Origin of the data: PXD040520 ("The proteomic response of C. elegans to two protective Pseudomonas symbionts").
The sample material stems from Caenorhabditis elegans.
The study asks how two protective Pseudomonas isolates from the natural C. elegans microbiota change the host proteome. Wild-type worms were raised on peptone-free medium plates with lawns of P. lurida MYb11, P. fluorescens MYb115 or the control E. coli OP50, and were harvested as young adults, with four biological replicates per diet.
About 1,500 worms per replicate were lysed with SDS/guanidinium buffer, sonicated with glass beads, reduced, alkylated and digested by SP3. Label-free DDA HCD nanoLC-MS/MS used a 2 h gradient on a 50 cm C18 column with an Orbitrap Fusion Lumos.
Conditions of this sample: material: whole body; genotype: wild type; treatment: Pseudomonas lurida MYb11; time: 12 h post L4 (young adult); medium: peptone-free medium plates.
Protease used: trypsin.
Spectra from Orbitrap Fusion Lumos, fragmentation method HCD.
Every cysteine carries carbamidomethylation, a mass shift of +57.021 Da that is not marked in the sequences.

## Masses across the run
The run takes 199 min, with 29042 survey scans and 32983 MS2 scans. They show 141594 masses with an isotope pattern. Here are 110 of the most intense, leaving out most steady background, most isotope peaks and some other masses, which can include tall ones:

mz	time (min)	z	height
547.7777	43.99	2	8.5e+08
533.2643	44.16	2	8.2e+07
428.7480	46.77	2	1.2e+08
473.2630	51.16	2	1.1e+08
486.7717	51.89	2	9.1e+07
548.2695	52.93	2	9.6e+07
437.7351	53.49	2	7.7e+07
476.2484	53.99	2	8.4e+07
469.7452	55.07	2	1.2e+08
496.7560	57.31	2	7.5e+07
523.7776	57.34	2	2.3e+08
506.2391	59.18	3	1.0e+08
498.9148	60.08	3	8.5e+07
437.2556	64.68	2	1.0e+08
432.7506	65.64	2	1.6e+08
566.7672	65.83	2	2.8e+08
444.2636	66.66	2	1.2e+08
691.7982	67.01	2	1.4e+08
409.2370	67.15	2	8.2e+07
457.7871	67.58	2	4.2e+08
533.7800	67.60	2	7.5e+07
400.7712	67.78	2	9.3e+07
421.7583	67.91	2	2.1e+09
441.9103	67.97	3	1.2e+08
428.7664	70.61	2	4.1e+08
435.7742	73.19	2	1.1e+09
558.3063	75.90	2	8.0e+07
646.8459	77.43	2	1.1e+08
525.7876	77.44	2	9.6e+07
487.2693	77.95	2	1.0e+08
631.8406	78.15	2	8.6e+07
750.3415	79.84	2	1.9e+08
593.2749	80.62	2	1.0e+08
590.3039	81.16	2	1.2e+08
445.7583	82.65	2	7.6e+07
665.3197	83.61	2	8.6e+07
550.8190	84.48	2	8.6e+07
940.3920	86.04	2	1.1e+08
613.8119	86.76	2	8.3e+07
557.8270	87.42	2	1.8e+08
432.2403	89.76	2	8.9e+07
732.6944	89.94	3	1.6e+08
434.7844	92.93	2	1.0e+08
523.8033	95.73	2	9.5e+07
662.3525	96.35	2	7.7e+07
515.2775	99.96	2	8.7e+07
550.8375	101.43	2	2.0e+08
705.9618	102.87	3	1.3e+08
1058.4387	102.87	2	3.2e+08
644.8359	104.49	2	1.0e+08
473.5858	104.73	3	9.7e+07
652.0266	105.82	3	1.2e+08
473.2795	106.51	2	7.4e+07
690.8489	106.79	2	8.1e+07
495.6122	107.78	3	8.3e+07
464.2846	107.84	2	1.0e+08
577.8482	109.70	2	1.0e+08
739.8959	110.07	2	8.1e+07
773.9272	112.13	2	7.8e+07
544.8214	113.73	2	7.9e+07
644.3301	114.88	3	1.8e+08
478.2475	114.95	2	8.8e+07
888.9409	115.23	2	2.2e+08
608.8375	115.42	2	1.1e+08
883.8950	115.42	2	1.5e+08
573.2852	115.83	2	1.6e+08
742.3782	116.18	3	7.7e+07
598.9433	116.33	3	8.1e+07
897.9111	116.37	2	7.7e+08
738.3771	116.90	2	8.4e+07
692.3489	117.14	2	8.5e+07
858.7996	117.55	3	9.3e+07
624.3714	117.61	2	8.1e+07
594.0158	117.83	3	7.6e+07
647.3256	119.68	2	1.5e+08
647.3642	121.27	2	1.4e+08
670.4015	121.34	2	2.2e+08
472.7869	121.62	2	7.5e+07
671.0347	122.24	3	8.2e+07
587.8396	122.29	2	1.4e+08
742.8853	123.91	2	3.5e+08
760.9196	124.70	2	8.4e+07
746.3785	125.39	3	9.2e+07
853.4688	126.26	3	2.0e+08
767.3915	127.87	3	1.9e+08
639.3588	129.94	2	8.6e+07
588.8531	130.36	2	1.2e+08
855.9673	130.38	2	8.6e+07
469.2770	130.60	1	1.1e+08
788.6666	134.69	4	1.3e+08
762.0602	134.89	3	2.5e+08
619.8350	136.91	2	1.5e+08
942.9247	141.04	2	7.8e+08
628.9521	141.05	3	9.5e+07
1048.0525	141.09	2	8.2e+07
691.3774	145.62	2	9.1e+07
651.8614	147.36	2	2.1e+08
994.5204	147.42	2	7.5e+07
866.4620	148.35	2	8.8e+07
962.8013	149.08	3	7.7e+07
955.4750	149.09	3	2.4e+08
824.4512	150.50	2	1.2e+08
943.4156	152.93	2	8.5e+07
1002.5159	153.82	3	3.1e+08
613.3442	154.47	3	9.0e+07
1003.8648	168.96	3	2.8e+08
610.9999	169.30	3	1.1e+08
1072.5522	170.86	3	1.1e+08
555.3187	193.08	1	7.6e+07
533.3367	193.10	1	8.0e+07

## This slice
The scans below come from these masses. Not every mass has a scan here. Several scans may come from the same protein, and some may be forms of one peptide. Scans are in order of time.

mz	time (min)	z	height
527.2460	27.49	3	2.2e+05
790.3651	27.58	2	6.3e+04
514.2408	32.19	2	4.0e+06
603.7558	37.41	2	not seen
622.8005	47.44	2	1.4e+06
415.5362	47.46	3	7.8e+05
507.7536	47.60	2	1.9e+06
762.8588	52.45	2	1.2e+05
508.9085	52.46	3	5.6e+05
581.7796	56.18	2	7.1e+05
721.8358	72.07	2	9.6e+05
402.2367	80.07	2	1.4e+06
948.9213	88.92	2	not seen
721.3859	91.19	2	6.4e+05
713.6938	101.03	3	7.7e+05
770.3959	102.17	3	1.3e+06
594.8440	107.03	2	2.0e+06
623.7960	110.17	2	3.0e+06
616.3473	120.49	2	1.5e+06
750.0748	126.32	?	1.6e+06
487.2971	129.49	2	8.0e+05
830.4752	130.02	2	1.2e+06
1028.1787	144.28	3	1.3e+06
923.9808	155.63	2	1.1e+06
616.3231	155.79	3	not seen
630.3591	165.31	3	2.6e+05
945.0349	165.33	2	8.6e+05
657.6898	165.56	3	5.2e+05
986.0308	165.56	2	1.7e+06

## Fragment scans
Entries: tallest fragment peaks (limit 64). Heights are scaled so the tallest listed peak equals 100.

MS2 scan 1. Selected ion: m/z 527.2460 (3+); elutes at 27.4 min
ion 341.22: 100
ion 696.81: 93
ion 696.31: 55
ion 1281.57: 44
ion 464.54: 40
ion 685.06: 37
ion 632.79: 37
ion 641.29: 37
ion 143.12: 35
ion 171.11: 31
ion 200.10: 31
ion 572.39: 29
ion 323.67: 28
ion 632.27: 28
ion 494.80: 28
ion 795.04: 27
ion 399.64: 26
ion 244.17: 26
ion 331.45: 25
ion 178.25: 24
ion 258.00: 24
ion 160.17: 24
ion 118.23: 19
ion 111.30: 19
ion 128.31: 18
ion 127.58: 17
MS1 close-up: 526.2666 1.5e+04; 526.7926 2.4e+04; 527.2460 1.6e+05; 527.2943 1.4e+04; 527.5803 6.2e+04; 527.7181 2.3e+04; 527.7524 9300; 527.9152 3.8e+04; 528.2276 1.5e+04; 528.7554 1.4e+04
Explained peaks: 244.17 y2, 341.22 y3, 1281.57 y11, 641.29 y11^2+, 171.11 b2, 696.31 y12-H2O^2+, 696.81 y12-NH3^2+, 143.12 a2, 200.10 int. AQ
Sequence: VAQEEEEEHSAPPK
Probability: 90%
Source protein: Pumilio domain-containing protein 12 (puf-12, Q09622)

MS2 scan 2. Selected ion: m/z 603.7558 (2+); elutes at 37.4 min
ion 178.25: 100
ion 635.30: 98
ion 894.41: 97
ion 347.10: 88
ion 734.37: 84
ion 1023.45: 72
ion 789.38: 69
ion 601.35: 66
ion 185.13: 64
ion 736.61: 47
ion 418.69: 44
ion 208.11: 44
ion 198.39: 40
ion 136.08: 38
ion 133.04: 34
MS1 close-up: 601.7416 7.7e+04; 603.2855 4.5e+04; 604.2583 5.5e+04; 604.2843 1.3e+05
Explained peaks: 789.38 y6, 347.10 b3, 133.04 a1
Sequence: CDAALQEDER
Probability: 60%
Other possibilities: other (40%)
Source protein: Pumilio domain-containing protein 12 (puf-12, Q09622), if the peptide is right

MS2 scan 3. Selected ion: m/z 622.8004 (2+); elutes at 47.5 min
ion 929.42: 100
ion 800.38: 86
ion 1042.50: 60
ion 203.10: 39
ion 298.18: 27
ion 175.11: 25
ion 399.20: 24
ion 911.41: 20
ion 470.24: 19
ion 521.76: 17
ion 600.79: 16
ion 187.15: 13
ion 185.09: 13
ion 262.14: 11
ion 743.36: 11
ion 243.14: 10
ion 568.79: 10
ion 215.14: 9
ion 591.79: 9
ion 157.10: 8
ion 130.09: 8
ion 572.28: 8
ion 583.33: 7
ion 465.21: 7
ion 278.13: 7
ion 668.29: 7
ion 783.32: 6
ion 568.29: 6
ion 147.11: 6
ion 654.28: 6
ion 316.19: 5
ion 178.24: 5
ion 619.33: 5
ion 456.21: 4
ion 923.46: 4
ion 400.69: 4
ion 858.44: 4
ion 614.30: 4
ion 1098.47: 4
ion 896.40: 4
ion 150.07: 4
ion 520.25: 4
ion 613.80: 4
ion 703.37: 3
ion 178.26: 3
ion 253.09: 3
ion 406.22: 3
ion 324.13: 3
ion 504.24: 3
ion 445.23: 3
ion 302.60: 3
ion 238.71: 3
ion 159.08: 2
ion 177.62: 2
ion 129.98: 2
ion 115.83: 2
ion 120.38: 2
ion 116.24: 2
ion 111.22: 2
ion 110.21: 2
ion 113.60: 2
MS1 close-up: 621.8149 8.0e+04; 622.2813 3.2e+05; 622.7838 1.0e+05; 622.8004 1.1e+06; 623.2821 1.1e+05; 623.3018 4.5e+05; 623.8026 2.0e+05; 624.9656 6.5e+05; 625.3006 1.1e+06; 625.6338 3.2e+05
Explained peaks: 147.11 y1, 262.14 y2, 399.20 y3, 470.24 y4, 583.33 y5, 743.36 y6, 800.38 y7, 400.69 y7^2+, 929.42 y8, 465.21 y8^2+, 1042.50 y9, 521.76 y9^2+, 572.28 y10^2+, 203.10 b2, 316.19 b3, 445.23 b4, 130.09 y1-NH3, 911.41 y8-H2O, 456.21 y8-H2O^2+, 185.09 b2-H2O, 298.18 b3-H2O, 175.11 a2, 613.80 p-H2O^2+, 187.15 int. TI-CO, 215.14 int. TI, 243.14 int. IE, 253.09 int. HD, 324.13 int. AHD, 614.30 p-H2O^2+ isotope
Sequence: TTIEGCIAHDK
Probability: 99%
Source protein: Uncharacterized protein F42A8.1 (F42A8.1, Q09321)

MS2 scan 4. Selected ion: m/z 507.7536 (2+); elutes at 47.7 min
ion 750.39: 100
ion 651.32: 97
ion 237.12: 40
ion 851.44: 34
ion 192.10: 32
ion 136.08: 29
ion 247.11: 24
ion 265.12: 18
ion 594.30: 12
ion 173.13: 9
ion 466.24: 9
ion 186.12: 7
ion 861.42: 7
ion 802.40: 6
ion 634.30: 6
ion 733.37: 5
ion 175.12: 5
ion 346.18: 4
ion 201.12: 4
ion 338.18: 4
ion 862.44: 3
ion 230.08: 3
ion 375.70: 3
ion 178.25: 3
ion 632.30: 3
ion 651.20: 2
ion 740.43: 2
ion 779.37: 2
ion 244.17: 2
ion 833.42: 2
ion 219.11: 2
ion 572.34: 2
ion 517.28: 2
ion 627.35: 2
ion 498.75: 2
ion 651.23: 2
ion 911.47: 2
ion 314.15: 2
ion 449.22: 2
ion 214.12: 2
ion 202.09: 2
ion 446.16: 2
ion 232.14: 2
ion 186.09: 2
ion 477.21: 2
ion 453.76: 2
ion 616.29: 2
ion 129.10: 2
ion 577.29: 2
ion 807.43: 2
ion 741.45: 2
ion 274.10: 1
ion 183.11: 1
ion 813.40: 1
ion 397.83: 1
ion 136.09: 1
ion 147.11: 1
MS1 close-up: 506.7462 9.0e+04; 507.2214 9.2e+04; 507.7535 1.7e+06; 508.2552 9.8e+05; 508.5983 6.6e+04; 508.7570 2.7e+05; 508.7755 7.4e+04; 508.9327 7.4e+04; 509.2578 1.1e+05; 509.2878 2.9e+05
Explained peaks: 175.12 y1, 338.18 y2, 466.24 y3, 594.30 y4, 651.32 y5, 750.39 y6, 375.70 y6^2+, 851.44 y7, 265.12 b2, 449.22 y3-NH3, 634.30 y5-NH3, 733.37 y6-NH3, 833.42 y7-H2O, 247.11 b2-H2O, 346.18 b3-H2O, 237.12 a2, 498.75 p-H2O^2+, 173.13 int. TV-CO, 183.11 int. TV-H2O, 186.09 int. GQ, 201.12 int. TV, 314.15 int. GQQ, 477.21 int. GQQY, 136.08 imm. Y
Sequence: YTVGQQYR
Probability: 99%
Source protein: Uncharacterized protein F42A8.1 (F42A8.1, Q09321)

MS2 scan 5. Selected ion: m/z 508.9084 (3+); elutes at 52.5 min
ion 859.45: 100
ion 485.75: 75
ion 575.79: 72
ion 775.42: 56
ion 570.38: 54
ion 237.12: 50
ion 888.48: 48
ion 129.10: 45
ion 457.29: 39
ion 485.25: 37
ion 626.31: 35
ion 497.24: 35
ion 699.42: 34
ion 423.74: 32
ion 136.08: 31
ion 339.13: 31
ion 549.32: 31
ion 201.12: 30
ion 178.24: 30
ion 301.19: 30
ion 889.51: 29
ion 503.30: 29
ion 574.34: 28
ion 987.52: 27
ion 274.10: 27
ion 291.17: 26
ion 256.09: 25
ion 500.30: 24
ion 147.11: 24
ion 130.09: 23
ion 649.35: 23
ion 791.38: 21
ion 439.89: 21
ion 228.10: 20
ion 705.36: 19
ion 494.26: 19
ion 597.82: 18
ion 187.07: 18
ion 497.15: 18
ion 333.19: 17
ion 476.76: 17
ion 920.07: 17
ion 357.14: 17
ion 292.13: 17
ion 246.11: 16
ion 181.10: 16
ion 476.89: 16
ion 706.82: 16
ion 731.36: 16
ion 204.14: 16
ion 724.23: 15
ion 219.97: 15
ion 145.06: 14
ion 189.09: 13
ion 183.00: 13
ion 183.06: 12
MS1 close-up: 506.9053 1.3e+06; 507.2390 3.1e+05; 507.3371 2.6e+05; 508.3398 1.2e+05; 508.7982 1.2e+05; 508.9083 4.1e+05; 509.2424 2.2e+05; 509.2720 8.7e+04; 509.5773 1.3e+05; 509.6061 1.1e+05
Explained peaks: 147.11 y1, 204.14 y2, 301.19 y3, 457.29 y4, 570.38 y5, 699.42 y6, 859.45 y7, 987.52 y8, 494.26 y8^2+, 575.79 y9^2+, 626.31 y10^2+, 705.36 y12^2+, 274.10 b3, 129.10 y1-H2O, 130.09 y1-NH3, 485.25 y8-H2O^2+, 485.75 y8-NH3^2+, 256.09 b3-H2O, 357.14 b4-H2O, 145.06 a2, 246.11 a3, 292.13 int. YQ, 136.08 imm. Y
Sequence: DGTTYQCEIRPGK
Probability: 99%
Source protein: Uncharacterized protein F42A8.1 (F42A8.1, Q09321)

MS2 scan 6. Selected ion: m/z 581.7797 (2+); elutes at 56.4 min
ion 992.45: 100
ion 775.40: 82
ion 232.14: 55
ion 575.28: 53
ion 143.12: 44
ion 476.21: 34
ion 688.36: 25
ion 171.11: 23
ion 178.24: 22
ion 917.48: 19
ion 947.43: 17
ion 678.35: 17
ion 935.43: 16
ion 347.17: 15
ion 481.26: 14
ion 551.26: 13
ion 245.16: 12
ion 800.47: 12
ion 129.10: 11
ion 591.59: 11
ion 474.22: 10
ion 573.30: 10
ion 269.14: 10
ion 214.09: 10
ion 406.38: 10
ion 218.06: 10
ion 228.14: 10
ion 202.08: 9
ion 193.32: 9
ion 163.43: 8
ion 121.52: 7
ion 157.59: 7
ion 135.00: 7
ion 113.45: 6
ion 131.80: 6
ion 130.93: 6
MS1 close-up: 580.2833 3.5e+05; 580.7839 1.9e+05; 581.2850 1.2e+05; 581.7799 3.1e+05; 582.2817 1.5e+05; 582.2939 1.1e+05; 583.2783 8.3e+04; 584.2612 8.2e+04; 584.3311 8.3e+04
Explained peaks: 232.14 y2, 347.17 y3, 476.21 y4, 575.28 y5, 688.36 y6, 775.40 y7, 935.43 y8, 992.45 y9, 171.11 b2, 228.14 b3, 143.12 a2, 218.06 int. GC
Sequence: AVGCSIVEN[+0.9840]GR
Probability: 99%
Source protein: Uncharacterized protein F42A8.1 (F42A8.1, Q09321)

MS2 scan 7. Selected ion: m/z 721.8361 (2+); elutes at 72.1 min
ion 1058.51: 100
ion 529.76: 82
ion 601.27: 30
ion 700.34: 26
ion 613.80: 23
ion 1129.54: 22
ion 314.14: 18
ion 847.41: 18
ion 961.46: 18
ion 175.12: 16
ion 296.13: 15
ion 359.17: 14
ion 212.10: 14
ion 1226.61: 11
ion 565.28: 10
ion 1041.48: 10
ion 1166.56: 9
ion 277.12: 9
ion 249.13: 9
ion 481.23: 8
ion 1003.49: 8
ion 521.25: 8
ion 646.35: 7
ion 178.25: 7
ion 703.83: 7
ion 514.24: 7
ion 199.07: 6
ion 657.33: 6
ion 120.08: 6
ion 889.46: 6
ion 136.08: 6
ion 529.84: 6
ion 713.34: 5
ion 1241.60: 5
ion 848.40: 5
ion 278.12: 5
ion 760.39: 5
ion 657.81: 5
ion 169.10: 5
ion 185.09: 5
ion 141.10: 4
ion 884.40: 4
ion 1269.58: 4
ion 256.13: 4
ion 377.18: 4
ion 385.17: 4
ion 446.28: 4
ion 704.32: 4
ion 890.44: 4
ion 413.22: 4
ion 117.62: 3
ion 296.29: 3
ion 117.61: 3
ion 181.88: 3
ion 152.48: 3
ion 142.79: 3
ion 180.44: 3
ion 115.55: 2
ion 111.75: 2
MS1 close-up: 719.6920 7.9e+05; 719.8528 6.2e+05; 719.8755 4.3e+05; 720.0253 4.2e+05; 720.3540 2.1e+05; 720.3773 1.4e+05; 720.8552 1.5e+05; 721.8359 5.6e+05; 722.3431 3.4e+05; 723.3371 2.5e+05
Explained peaks: 175.12 y1, 377.18 y3, 514.24 y4, 601.27 y5, 700.34 y6, 847.41 y7, 961.46 y8, 481.23 y8^2+, 1058.51 y9, 529.76 y9^2+, 1129.54 y10, 565.28 y10^2+, 1226.61 y11, 613.80 y11^2+, 657.33 y12^2+, 314.14 b3, 385.17 b4, 359.17 y3-H2O, 1041.48 y9-NH3, 521.25 y9-NH3^2+, 199.07 b2-H2O, 296.13 b3-H2O, 141.10 int. PA-CO, 169.10 int. PA, 185.09 int. SP, 212.10 int. PN, 256.13 int. SPA, 120.08 imm. F
Sequence: [+42.0106]-SSPAPNFVSHSDR
Probability: 99%
Source protein: Beta'-coat protein (CELE_Y41C4A.32, A0A1D3PDA8)

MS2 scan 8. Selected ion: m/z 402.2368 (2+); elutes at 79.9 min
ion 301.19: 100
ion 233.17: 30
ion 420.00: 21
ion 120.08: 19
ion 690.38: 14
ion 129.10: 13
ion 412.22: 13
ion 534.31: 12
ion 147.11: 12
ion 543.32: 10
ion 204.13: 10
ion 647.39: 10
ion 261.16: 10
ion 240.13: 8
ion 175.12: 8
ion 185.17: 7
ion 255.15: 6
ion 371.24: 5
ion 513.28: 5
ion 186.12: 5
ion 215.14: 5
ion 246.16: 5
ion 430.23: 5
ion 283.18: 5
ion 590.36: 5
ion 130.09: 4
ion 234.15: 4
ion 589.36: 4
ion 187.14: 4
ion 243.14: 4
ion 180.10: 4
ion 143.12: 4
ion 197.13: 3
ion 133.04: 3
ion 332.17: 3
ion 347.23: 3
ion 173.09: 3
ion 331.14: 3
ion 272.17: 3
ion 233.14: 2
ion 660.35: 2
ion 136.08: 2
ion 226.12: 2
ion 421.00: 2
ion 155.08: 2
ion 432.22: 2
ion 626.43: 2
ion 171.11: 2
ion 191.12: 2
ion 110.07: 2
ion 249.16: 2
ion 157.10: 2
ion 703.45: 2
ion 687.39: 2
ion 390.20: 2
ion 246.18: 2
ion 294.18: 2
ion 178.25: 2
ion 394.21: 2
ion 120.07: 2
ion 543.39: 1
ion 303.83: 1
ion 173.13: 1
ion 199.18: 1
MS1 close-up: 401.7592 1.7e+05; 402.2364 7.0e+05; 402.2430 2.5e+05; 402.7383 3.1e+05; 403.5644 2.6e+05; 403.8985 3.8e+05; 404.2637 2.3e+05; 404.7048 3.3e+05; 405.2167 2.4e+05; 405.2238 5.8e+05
Explained peaks: 147.11 y1, 204.13 y2, 301.19 y3, 430.23 y4, 543.32 y5, 690.38 y6, 261.16 b2, 129.10 y1-H2O, 130.09 y1-NH3, 186.12 y2-H2O, 283.18 y3-H2O, 412.22 y4-H2O, 233.17 a2, 155.08 int. PG, 215.14 int. LE-CO, 243.14 int. LE, 390.20 int. FLE, 120.08 imm. F
Sequence: IFLEPGK
Probability: 99%
Source protein: Uncharacterized protein F42A8.1 (F42A8.1, Q09321)

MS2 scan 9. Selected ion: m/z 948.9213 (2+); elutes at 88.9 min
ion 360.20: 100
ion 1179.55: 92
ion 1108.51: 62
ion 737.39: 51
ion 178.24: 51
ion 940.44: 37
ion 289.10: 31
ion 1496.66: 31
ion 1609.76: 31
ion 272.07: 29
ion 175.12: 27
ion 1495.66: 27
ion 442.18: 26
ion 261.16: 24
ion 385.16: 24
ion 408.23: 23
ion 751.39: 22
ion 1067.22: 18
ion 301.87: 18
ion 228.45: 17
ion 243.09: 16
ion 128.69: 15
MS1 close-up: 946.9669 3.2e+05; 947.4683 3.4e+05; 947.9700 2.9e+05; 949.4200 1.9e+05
Explained peaks: 175.12 y1, 360.20 y3, 751.39 y6, 1108.51 y10, 1179.55 y11, 1495.66 y14, 289.10 b2, 272.07 b2-NH3, 385.16 b3-NH3, 442.18 b4-NH3, 1496.66 y14 isotope
Sequence: QCIGCVAGGQDLYDGQR
Probability: 90%
Source protein: Uncharacterized protein F42A8.1 (F42A8.1, Q09321)

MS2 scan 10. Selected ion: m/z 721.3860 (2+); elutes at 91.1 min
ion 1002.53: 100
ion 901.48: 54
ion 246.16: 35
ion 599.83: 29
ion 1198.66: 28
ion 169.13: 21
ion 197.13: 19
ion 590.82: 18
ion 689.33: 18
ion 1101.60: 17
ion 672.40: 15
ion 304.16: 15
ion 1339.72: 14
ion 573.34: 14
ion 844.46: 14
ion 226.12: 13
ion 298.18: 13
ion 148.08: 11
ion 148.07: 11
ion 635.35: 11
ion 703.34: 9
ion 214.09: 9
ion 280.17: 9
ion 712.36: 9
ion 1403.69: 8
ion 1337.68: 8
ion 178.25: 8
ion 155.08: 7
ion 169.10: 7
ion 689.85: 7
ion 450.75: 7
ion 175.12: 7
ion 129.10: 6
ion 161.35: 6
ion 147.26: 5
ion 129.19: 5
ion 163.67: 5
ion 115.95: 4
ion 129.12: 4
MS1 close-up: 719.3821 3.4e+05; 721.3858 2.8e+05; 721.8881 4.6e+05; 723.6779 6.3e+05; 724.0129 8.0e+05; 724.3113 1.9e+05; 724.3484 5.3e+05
Explained peaks: 175.12 y1, 246.16 y2, 573.34 y5, 672.40 y6, 844.46 y8, 901.48 y9, 1002.53 y10, 1101.60 y11, 1198.66 y12, 599.83 y12^2+, 635.35 y13^2+, 590.82 y12-H2O^2+, 155.08 b2-H2O, 226.12 b3-H2O, 169.10 int. AP, 169.13 int. PV-CO, 197.13 int. PV, 298.18 int. PVT, 129.12 imm. R
Sequence: ATAPVTGGDVLVDAR
Probability: 99%
Source protein: Omega-3 fatty acid desaturase fat-1 (fat-1, Q9NEQ0)

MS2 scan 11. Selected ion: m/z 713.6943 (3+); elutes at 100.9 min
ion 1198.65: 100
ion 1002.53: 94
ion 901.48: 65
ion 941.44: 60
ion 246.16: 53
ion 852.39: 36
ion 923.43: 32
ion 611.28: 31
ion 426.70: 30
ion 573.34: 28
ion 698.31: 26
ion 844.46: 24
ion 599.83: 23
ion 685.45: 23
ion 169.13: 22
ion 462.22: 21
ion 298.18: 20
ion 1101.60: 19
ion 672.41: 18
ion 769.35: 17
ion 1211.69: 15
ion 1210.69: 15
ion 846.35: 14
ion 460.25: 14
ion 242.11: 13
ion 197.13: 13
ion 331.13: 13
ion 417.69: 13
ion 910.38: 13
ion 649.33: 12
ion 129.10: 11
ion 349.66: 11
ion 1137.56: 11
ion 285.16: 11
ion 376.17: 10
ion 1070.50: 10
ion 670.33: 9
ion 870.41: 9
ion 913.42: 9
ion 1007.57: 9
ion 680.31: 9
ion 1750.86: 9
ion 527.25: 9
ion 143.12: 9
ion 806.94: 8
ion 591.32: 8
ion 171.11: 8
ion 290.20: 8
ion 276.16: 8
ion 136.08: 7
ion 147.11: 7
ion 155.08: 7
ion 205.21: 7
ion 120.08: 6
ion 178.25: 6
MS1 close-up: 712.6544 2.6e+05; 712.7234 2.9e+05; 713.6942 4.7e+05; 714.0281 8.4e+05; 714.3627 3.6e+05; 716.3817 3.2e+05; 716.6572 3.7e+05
Against scan 10, this peptide measures about 697.30 Da heavier. Recurring here: that scan's y5, y6, y8, y9, y10, y11, y12 and y12^2+.
Explained peaks: 246.16 y2, 460.25 y4, 573.34 y5, 672.41 y6, 844.46 y8, 901.48 y9, 1002.53 y10, 1101.60 y11, 1198.65 y12, 599.83 y12^2+, 611.28 b6, 698.31 b7, 349.66 b7^2+, 769.35 b8, 870.41 b9, 941.44 b10, 1137.56 b12, 591.32 y12-NH3^2+, 680.31 b7-H2O, 376.17 b8-H2O^2+, 852.39 b9-H2O, 426.70 b9-H2O^2+, 923.43 b10-H2O, 462.22 b10-H2O^2+, 670.33 a7, 143.12 int. GL-CO, 169.13 int. PV-CO, 171.11 int. GL, 197.13 int. PV, 298.18 int. PVT, 331.13 int. TGGD, 527.25 int. PVTGGD
Sequence: HSSEGLSATAPVTGGDVLVDAR
Probability: 99%
Source protein: Omega-3 fatty acid desaturase fat-1 (fat-1, Q9NEQ0)

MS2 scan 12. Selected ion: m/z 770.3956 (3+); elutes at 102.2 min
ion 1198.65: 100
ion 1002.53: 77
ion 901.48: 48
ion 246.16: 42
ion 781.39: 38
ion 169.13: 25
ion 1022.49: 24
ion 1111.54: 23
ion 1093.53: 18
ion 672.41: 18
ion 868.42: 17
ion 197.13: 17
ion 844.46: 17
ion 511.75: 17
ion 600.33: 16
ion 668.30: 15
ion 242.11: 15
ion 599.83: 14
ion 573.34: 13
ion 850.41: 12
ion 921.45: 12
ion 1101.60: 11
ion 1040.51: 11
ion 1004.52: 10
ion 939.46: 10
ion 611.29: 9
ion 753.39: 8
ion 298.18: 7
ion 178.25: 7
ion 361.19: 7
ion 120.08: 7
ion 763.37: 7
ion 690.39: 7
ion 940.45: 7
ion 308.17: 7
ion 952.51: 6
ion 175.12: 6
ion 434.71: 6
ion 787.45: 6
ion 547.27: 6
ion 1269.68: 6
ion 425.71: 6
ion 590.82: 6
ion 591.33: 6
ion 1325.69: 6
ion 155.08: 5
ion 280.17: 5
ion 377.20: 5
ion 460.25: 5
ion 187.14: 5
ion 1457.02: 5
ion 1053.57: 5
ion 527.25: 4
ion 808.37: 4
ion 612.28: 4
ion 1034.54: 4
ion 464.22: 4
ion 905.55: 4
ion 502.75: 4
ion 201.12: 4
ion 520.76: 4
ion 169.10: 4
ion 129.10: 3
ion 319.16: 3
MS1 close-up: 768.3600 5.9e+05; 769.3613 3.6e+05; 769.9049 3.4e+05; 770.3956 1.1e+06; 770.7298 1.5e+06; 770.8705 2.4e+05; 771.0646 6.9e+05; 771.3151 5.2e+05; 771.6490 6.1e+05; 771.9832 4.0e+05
Compared with scan 11, this peptide measures about 170.10 Da heavier. Shared peaks include that scan's y5, y6, y8, y9, y10, y11, y12 and y12^2+. Moved by the same mass, divided by the ion's charge: that scan's b6 to 781.39 (b8 here), b7 to 868.42 (b9 here), b7^2+ to 434.71 (b9^2+ here), b8 to 939.46 (b10 here), b9 to 1040.51 (b11 here).
Explained peaks: 175.12 y1, 246.16 y2, 361.19 y3, 460.25 y4, 573.34 y5, 672.41 y6, 844.46 y8, 901.48 y9, 1002.53 y10, 1101.60 y11, 1198.65 y12, 599.83 y12^2+, 1269.68 y13, 308.17 b3, 611.29 b6, 668.30 b7, 781.39 b8, 868.42 b9, 434.71 b9^2+, 939.46 b10, 1040.51 b11, 520.76 b11^2+, 1111.54 b12, 590.82 y12-H2O^2+, 377.20 b4-H2O, 464.22 b5-H2O, 763.37 b8-H2O, 850.41 b9-H2O, 425.71 b9-H2O^2+, 921.45 b10-H2O, 1022.49 b11-H2O, 511.75 b11-H2O^2+, 1093.53 b12-H2O, 547.27 b12-H2O^2+, 753.39 a8, 169.10 int. AP, 169.13 int. PV-CO, 197.13 int. PV, 201.12 int. LS, 280.17 int. PVT-H2O, 298.18 int. PVT, 527.25 int. PVTGGD, 600.33 y12^2+ isotope
Sequence: VAHSSEGLSATAPVTGGDVLVDAR
Probability: 99%
Source protein: Omega-3 fatty acid desaturase fat-1 (fat-1, Q9NEQ0)

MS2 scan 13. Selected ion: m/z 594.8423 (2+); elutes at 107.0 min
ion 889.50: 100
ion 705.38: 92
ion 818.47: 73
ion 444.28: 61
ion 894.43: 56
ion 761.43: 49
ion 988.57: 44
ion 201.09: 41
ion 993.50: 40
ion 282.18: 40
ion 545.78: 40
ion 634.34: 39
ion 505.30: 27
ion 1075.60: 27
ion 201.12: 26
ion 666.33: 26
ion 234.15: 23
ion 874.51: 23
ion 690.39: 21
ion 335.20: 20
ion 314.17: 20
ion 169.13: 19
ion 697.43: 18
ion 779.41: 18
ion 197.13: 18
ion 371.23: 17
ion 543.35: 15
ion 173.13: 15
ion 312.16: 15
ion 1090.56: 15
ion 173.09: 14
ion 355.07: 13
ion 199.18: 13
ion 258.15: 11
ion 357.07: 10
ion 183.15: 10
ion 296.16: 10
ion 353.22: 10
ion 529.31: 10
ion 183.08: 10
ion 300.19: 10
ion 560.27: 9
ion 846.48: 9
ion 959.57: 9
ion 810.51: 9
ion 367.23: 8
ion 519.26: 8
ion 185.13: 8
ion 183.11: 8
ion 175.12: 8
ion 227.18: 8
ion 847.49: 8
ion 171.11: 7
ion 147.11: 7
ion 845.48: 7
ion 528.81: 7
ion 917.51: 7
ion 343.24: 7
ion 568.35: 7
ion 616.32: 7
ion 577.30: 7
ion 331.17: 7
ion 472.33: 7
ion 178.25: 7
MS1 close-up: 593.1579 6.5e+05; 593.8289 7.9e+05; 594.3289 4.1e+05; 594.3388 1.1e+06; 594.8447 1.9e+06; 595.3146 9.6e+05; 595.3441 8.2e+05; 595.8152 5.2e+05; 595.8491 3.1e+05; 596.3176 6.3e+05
Explained peaks: 147.11 y1, 234.15 y2, 335.20 y3, 505.30 y5, 634.34 y6, 705.38 y7, 818.47 y8, 889.50 y9, 988.57 y10, 1075.60 y11, 201.12 b2, 300.19 b3, 371.23 b4, 183.11 b2-H2O, 282.18 b3-H2O, 353.22 b4-H2O, 173.13 a2, 343.24 a4, 171.11 int. VA, 173.09 int. AE-CO, 183.08 int. AE-H2O, 185.13 int. AL, 201.09 int. AE, 258.15 int. SVA, 296.16 int. LAE-H2O, 314.17 int. LAE
Sequence: LSVALAEGLTSK
Probability: 90%
Source protein: Pumilio domain-containing protein 12 (puf-12, Q09622)

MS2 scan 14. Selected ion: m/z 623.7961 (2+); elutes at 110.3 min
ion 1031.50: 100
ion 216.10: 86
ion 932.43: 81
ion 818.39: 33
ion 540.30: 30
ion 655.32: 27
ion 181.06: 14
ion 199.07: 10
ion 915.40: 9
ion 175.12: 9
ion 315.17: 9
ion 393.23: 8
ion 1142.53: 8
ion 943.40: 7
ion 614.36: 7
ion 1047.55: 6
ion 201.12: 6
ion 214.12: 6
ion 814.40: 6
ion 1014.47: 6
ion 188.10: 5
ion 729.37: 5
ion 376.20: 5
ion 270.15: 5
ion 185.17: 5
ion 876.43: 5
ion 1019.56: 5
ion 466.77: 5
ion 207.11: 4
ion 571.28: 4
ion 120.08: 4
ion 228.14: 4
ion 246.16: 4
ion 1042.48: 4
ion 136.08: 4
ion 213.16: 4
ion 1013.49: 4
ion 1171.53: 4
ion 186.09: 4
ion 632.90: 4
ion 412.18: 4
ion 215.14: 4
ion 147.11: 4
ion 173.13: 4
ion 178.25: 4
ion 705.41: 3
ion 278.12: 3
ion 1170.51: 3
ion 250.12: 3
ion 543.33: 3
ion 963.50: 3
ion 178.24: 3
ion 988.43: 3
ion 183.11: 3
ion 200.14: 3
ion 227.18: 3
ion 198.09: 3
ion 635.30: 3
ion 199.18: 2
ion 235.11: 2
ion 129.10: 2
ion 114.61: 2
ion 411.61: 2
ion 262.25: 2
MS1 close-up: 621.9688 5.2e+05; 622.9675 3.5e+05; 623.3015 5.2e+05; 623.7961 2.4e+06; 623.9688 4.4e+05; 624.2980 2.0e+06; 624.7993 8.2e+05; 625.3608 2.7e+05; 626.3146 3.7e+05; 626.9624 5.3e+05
Explained peaks: 175.12 y1, 246.16 y2, 393.23 y3, 540.30 y4, 655.32 y5, 818.39 y6, 932.43 y7, 1031.50 y8, 216.10 b2, 315.17 b3, 376.20 y3-NH3, 915.40 y7-NH3, 1013.49 y8-H2O, 1014.47 y8-NH3, 1142.53 y9-NH3, 571.28 y9-H2O^2+, 198.09 b2-H2O, 199.07 b2-NH3, 412.18 b4-NH3, 188.10 a2, 200.14 int. QV-CO, 214.12 int. VN, 228.14 int. QV, 250.12 int. NY-CO, 278.12 int. NY, 120.08 imm. F, 136.08 imm. Y
Sequence: SQVNYDFFAR
Probability: 99%
Source protein: Omega-3 fatty acid desaturase fat-1 (fat-1, Q9NEQ0)

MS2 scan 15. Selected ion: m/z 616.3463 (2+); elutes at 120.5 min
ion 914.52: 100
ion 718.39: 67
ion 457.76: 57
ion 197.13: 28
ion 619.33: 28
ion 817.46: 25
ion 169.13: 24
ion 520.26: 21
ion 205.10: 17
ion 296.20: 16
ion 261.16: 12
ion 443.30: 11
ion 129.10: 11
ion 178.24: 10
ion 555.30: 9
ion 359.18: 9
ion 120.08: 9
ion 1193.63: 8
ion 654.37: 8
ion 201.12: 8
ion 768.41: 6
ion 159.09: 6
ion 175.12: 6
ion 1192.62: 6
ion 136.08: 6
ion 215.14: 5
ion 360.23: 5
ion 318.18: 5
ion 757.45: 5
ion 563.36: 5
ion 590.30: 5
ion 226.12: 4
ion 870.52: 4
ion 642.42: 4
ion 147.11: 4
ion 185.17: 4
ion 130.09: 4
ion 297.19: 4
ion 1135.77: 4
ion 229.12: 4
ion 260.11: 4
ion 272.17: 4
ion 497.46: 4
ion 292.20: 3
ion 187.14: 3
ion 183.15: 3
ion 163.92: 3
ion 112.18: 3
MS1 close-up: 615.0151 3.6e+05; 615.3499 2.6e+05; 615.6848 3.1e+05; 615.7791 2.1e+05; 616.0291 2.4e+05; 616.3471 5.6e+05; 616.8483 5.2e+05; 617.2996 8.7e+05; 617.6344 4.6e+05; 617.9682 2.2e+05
Explained peaks: 147.11 y1, 261.16 y2, 360.23 y3, 520.26 y4, 619.33 y5, 718.39 y6, 817.46 y7, 914.52 y8, 457.76 y8^2+, 205.10 b2, 318.18 b3, 129.10 y1-H2O, 130.09 y1-NH3, 169.13 int. PV-CO, 197.13 int. PV, 260.11 int. VC, 296.20 int. PVV, 359.18 int. VVC, 555.30 int. PVVVC, 654.37 int. PVVVCV, 120.08 imm. F
Sequence: FGIPVVVCVNK
Probability: 99%
Source protein: formate--tetrahydrofolate ligase (CELE_K07E3.4, Q21284)

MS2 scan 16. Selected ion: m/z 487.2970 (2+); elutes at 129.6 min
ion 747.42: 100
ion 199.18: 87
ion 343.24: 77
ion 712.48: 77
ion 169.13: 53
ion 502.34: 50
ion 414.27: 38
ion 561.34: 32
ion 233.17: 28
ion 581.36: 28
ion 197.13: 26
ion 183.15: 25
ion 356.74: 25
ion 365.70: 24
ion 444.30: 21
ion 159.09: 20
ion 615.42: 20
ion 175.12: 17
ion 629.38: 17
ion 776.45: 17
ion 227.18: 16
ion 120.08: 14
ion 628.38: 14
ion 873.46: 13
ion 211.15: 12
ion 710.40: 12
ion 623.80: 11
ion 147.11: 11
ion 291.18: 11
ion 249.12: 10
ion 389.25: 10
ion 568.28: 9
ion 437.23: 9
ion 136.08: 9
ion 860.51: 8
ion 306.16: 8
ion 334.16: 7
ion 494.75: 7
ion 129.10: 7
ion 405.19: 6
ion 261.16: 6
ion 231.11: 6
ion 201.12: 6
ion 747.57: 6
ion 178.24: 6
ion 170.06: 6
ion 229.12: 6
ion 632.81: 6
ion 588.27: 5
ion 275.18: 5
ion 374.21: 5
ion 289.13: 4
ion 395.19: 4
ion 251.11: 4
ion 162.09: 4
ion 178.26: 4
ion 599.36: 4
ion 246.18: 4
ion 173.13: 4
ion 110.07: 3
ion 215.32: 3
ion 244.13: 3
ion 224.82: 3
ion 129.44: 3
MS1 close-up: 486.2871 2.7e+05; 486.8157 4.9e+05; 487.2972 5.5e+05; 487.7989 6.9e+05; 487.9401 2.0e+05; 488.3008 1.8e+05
Explained peaks: 147.11 y1, 246.18 y2, 343.24 y3, 414.27 y4, 561.34 y5, 747.42 y6, 374.21 y6^2+, 860.51 y7, 227.18 b2, 129.10 y1-H2O, 365.70 y6-NH3^2+, 710.40 b6-H2O, 199.18 a2, 169.13 int. PV-CO, 197.13 int. PV, 306.16 int. WF-CO, 334.16 int. WF, 405.19 int. WFA, 120.08 imm. F, 159.09 imm. W
Sequence: LIWFAPVK
Probability: 99%
Source protein: Pumilio domain-containing protein 12 (puf-12, Q09622)

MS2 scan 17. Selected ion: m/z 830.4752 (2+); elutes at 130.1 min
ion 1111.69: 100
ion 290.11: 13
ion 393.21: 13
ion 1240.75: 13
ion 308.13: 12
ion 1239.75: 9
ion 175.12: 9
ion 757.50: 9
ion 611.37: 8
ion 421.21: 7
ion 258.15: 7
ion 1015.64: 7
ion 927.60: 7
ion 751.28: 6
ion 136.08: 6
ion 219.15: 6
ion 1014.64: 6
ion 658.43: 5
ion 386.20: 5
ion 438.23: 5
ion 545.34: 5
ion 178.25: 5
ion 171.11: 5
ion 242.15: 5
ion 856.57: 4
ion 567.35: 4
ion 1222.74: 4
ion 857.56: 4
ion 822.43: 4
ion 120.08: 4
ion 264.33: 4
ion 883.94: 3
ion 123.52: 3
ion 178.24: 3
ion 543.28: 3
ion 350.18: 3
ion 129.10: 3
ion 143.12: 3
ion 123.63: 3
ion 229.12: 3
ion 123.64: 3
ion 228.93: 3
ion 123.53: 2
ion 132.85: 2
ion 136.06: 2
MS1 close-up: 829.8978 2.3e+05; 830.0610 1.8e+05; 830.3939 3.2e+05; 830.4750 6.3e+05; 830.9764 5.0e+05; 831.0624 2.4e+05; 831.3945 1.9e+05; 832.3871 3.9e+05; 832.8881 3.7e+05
Explained peaks: 175.12 y1, 545.34 y5, 658.43 y6, 757.50 y7, 856.57 y8, 927.60 y9, 1014.64 y10, 1111.69 y11, 1239.75 y12, 308.13 b3, 421.21 b4, 611.37 y12-H2O^2+, 290.11 b3-H2O, 393.21 a4, 143.12 int. GL-CO, 171.11 int. GL, 242.15 int. LQ, 258.15 int. SGL, 386.20 int. SGLQ, 567.35 int. PSAVVL, 136.08 imm. Y, 1015.64 y10 isotope, 1240.75 y12 isotope
Sequence: YSGLQPSAVVLVATVR
Probability: 99%
Source protein: formate--tetrahydrofolate ligase (CELE_K07E3.4, Q21284)

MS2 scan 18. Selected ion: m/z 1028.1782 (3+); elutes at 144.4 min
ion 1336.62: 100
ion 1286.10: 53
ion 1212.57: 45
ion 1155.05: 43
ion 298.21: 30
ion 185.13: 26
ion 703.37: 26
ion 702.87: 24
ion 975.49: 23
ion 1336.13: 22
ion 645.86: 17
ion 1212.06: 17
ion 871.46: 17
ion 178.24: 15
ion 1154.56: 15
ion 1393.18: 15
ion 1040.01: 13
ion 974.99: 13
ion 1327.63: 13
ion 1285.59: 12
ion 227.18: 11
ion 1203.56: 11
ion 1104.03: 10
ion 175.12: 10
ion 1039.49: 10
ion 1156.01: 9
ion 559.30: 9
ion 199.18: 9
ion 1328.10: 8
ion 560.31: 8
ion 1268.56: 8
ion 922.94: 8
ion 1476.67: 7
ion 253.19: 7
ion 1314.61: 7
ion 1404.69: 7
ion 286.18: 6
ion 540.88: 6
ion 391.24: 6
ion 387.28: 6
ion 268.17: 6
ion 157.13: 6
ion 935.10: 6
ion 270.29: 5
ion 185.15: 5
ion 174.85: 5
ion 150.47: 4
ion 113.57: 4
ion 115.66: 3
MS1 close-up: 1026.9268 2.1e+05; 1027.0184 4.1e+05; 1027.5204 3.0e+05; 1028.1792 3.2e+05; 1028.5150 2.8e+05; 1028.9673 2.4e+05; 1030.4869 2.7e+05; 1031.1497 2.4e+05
Explained peaks: no ion series assigned
Sequence: no peptide assigned

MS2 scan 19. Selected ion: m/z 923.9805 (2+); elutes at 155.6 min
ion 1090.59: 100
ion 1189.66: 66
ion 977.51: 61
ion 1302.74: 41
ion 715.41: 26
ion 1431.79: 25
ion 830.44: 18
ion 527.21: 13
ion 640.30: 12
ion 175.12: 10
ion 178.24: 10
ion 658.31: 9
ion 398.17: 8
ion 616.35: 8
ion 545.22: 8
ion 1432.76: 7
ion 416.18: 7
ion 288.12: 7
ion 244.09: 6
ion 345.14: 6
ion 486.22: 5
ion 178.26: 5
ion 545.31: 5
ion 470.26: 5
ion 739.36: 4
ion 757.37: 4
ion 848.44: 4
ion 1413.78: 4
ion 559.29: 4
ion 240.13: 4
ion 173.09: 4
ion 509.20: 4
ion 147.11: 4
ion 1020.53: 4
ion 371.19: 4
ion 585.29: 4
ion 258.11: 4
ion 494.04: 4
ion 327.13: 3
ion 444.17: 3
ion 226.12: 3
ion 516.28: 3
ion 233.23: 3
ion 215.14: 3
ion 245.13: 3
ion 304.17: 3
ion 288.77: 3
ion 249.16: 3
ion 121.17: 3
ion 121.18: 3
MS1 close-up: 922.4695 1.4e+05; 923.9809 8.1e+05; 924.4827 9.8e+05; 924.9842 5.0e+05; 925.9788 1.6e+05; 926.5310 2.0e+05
Explained peaks: 175.12 y1, 545.31 y4, 616.35 y5, 715.41 y6, 830.44 y7, 977.51 y8, 1090.59 y9, 1189.66 y10, 1302.74 y11, 1431.79 y12, 173.09 b2, 288.12 b3, 345.14 b4, 416.18 b5, 545.22 b6, 658.31 b7, 757.37 b8, 1413.78 y12-H2O, 327.13 b4-H2O, 398.17 b5-H2O, 527.21 b6-H2O, 640.30 b7-H2O, 739.36 b8-H2O, 244.09 int. ADG, 258.11 int. GAE, 371.19 int. QLE
Sequence: TADGAELVIFDVAQLER
Probability: 99%
Source protein: Uncharacterized protein F42A8.1 (F42A8.1, Q09321)

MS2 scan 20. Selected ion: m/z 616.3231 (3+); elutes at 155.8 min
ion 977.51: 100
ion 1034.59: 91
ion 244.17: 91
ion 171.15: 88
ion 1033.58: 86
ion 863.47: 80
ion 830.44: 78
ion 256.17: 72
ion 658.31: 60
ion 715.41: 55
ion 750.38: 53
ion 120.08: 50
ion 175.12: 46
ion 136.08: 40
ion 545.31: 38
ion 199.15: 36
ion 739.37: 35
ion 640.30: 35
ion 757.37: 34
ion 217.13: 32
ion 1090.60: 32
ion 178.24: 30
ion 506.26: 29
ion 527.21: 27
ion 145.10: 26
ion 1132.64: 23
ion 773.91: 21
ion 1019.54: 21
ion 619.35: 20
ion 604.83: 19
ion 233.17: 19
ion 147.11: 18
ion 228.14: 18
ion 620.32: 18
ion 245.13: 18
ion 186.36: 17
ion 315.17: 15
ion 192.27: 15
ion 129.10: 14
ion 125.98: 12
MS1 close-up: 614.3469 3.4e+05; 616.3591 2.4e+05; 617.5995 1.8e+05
The same neutral mass as scan 19, at another charge and at about the same time. The peaks in common include that scan's b7, b8, y1, y4, y6, y7, y8 and y9.
Explained peaks: 175.12 y1, 545.31 y4, 715.41 y6, 830.44 y7, 977.51 y8, 1090.60 y9, 658.31 b7, 757.37 b8, 527.21 b6-H2O, 640.30 b7-H2O, 739.37 b8-H2O, 145.10 a2, 120.08 imm. F
Sequence: TADGAELVIFDVAQLER
Probability: 90%
Source protein: Uncharacterized protein F42A8.1 (F42A8.1, Q09321)

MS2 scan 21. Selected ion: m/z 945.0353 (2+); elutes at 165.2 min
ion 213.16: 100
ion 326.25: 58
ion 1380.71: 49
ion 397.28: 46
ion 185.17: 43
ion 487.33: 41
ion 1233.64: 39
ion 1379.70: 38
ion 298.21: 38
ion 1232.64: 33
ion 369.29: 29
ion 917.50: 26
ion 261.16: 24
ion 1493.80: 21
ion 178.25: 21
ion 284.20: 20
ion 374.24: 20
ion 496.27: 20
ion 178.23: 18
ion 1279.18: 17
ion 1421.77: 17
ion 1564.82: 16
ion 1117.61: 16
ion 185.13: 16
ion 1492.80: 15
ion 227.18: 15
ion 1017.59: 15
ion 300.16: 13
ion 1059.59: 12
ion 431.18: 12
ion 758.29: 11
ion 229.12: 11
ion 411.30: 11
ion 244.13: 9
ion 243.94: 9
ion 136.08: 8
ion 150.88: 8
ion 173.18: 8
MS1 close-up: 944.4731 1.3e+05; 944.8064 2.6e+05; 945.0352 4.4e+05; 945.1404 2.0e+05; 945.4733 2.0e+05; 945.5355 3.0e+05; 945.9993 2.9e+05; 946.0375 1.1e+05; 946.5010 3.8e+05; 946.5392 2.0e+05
Explained peaks: 261.16 y2, 374.24 y3, 487.33 y4, 917.50 y8, 1117.61 y10, 1232.64 y11, 1379.70 y12, 1492.80 y13, 213.16 b2, 326.25 b3, 397.28 b4, 244.13 y2-NH3, 185.17 a2, 369.29 a4, 185.13 int. LA, 227.18 int. LL, 298.21 int. LLA, 431.18 int. DTVD, 1233.64 y11 isotope, 1380.71 y12 isotope, 1493.80 y13 isotope
Sequence: VLLALFDTVDDTVLLNK
Probability: 99%
Source protein: Pumilio domain-containing protein 12 (puf-12, Q09622)

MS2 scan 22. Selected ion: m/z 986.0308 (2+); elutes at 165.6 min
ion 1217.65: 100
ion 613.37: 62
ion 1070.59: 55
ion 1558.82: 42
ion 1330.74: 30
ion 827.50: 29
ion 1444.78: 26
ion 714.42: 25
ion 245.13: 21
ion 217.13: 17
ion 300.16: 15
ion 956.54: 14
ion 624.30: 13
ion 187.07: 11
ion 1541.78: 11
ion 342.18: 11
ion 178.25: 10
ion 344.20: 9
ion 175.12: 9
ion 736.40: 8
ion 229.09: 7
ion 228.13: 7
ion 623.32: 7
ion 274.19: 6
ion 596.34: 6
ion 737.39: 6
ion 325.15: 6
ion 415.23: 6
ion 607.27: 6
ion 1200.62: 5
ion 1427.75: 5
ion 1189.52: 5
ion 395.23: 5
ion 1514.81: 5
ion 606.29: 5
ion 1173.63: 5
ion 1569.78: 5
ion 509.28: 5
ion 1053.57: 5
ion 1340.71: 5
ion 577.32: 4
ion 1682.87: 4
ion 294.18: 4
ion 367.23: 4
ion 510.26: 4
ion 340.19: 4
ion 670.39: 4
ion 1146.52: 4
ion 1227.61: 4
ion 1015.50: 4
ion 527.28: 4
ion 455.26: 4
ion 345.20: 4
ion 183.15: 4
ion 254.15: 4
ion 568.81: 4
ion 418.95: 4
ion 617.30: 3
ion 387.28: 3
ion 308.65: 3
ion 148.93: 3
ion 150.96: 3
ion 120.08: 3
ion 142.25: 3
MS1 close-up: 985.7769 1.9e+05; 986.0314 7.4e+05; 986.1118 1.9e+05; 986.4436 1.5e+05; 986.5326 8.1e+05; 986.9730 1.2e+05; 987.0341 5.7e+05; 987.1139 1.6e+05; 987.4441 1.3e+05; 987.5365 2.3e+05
Explained peaks: 175.12 y1, 274.19 y2, 387.28 y3, 613.37 y5, 714.42 y6, 827.50 y7, 956.54 y8, 1070.59 y9, 1217.65 y10, 1330.74 y11, 1444.78 y12, 1558.82 y13, 187.07 b2, 300.16 b3, 527.28 b5, 596.34 y5-NH3, 1053.57 y9-NH3, 1200.62 y10-NH3, 1427.75 y12-NH3, 1541.78 y13-NH3, 395.23 b4-H2O, 509.28 b5-H2O, 510.26 b5-NH3, 623.32 b6-H2O, 624.30 b6-NH3, 736.40 b7-H2O, 737.39 b7-NH3, 1340.71 b12-H2O, 228.13 int. IN, 229.09 int. NN, 342.18 int. INN, 455.26 int. IINN, 120.08 imm. F
Sequence: EGIINNLFNELTPEIVR
Probability: 99%
Source protein: Pumilio domain-containing protein 12 (puf-12, Q09622)

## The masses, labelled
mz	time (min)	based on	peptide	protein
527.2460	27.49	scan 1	VAQEEEEEHSAPPK	puf-12
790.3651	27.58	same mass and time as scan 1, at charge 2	VAQEEEEEHSAPPK	puf-12
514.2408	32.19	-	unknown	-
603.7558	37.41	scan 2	CDAALQEDER (uncertain)	puf-12, if the peptide is right
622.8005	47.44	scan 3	TTIEGCIAHDK	F42A8.1
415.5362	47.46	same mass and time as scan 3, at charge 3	TTIEGCIAHDK	F42A8.1
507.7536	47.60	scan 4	YTVGQQYR	F42A8.1
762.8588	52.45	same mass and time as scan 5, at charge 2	DGTTYQCEIRPGK	F42A8.1
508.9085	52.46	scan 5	DGTTYQCEIRPGK	F42A8.1
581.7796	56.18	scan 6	AVGCSIVEN[+0.9840]GR	F42A8.1
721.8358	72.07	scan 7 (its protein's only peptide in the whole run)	[+42.0106]-SSPAPNFVSHSDR	Beta'-coat protein (A0A1D3PDA8) (rests on one peptide)
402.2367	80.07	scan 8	IFLEPGK	F42A8.1
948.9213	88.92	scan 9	QCIGCVAGGQDLYDGQR	F42A8.1
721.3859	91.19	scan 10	ATAPVTGGDVLVDAR	fat-1
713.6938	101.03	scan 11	HSSEGLSATAPVTGGDVLVDAR	fat-1
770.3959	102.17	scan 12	VAHSSEGLSATAPVTGGDVLVDAR	fat-1
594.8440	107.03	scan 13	LSVALAEGLTSK	puf-12
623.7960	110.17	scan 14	SQVNYDFFAR	fat-1
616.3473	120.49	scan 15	FGIPVVVCVNK	formate--tetrahydrofolate ligase (Q21284)
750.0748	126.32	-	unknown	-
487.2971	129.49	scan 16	LIWFAPVK	puf-12
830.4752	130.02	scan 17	YSGLQPSAVVLVATVR	formate--tetrahydrofolate ligase (Q21284)
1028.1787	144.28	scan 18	unknown	-
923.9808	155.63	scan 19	TADGAELVIFDVAQLER	F42A8.1
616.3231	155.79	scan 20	TADGAELVIFDVAQLER	F42A8.1
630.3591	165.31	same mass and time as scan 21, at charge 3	VLLALFDTVDDTVLLNK	puf-12
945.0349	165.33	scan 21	VLLALFDTVDDTVLLNK	puf-12
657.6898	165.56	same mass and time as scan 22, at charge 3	EGIINNLFNELTPEIVR	puf-12
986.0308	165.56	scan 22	EGIINNLFNELTPEIVR	puf-12

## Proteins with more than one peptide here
- Scans 1, 13, 16, 21 and 22: 5 peptides of Pumilio domain-containing protein 12 (puf-12, Q09622). These scans cover residues 151-164, 304-320, 482-489, 514-530 and 695-706 of its 766 residues. Scan 2 may belong here too.
- Scans 3, 4, 5, 6, 8, 9, 19 and 20: 7 peptides of Uncharacterized protein F42A8.1 (F42A8.1, Q09321). These scans cover residues 143-153, 194-201, 219-235, 239-251, 256-266, 314-320 and 341-357 of its 370 residues.
- Scans 10, 11, 12 and 14: 4 peptides of Omega-3 fatty acid desaturase fat-1 (fat-1, Q9NEQ0). These scans cover residues 2-25 and 361-370 of its 402 residues.
- Scans 15 and 17: 2 peptides of formate--tetrahydrofolate ligase (CELE_K07E3.4, Q21284). These scans cover residues 390-405 and 452-462 of its 640 residues.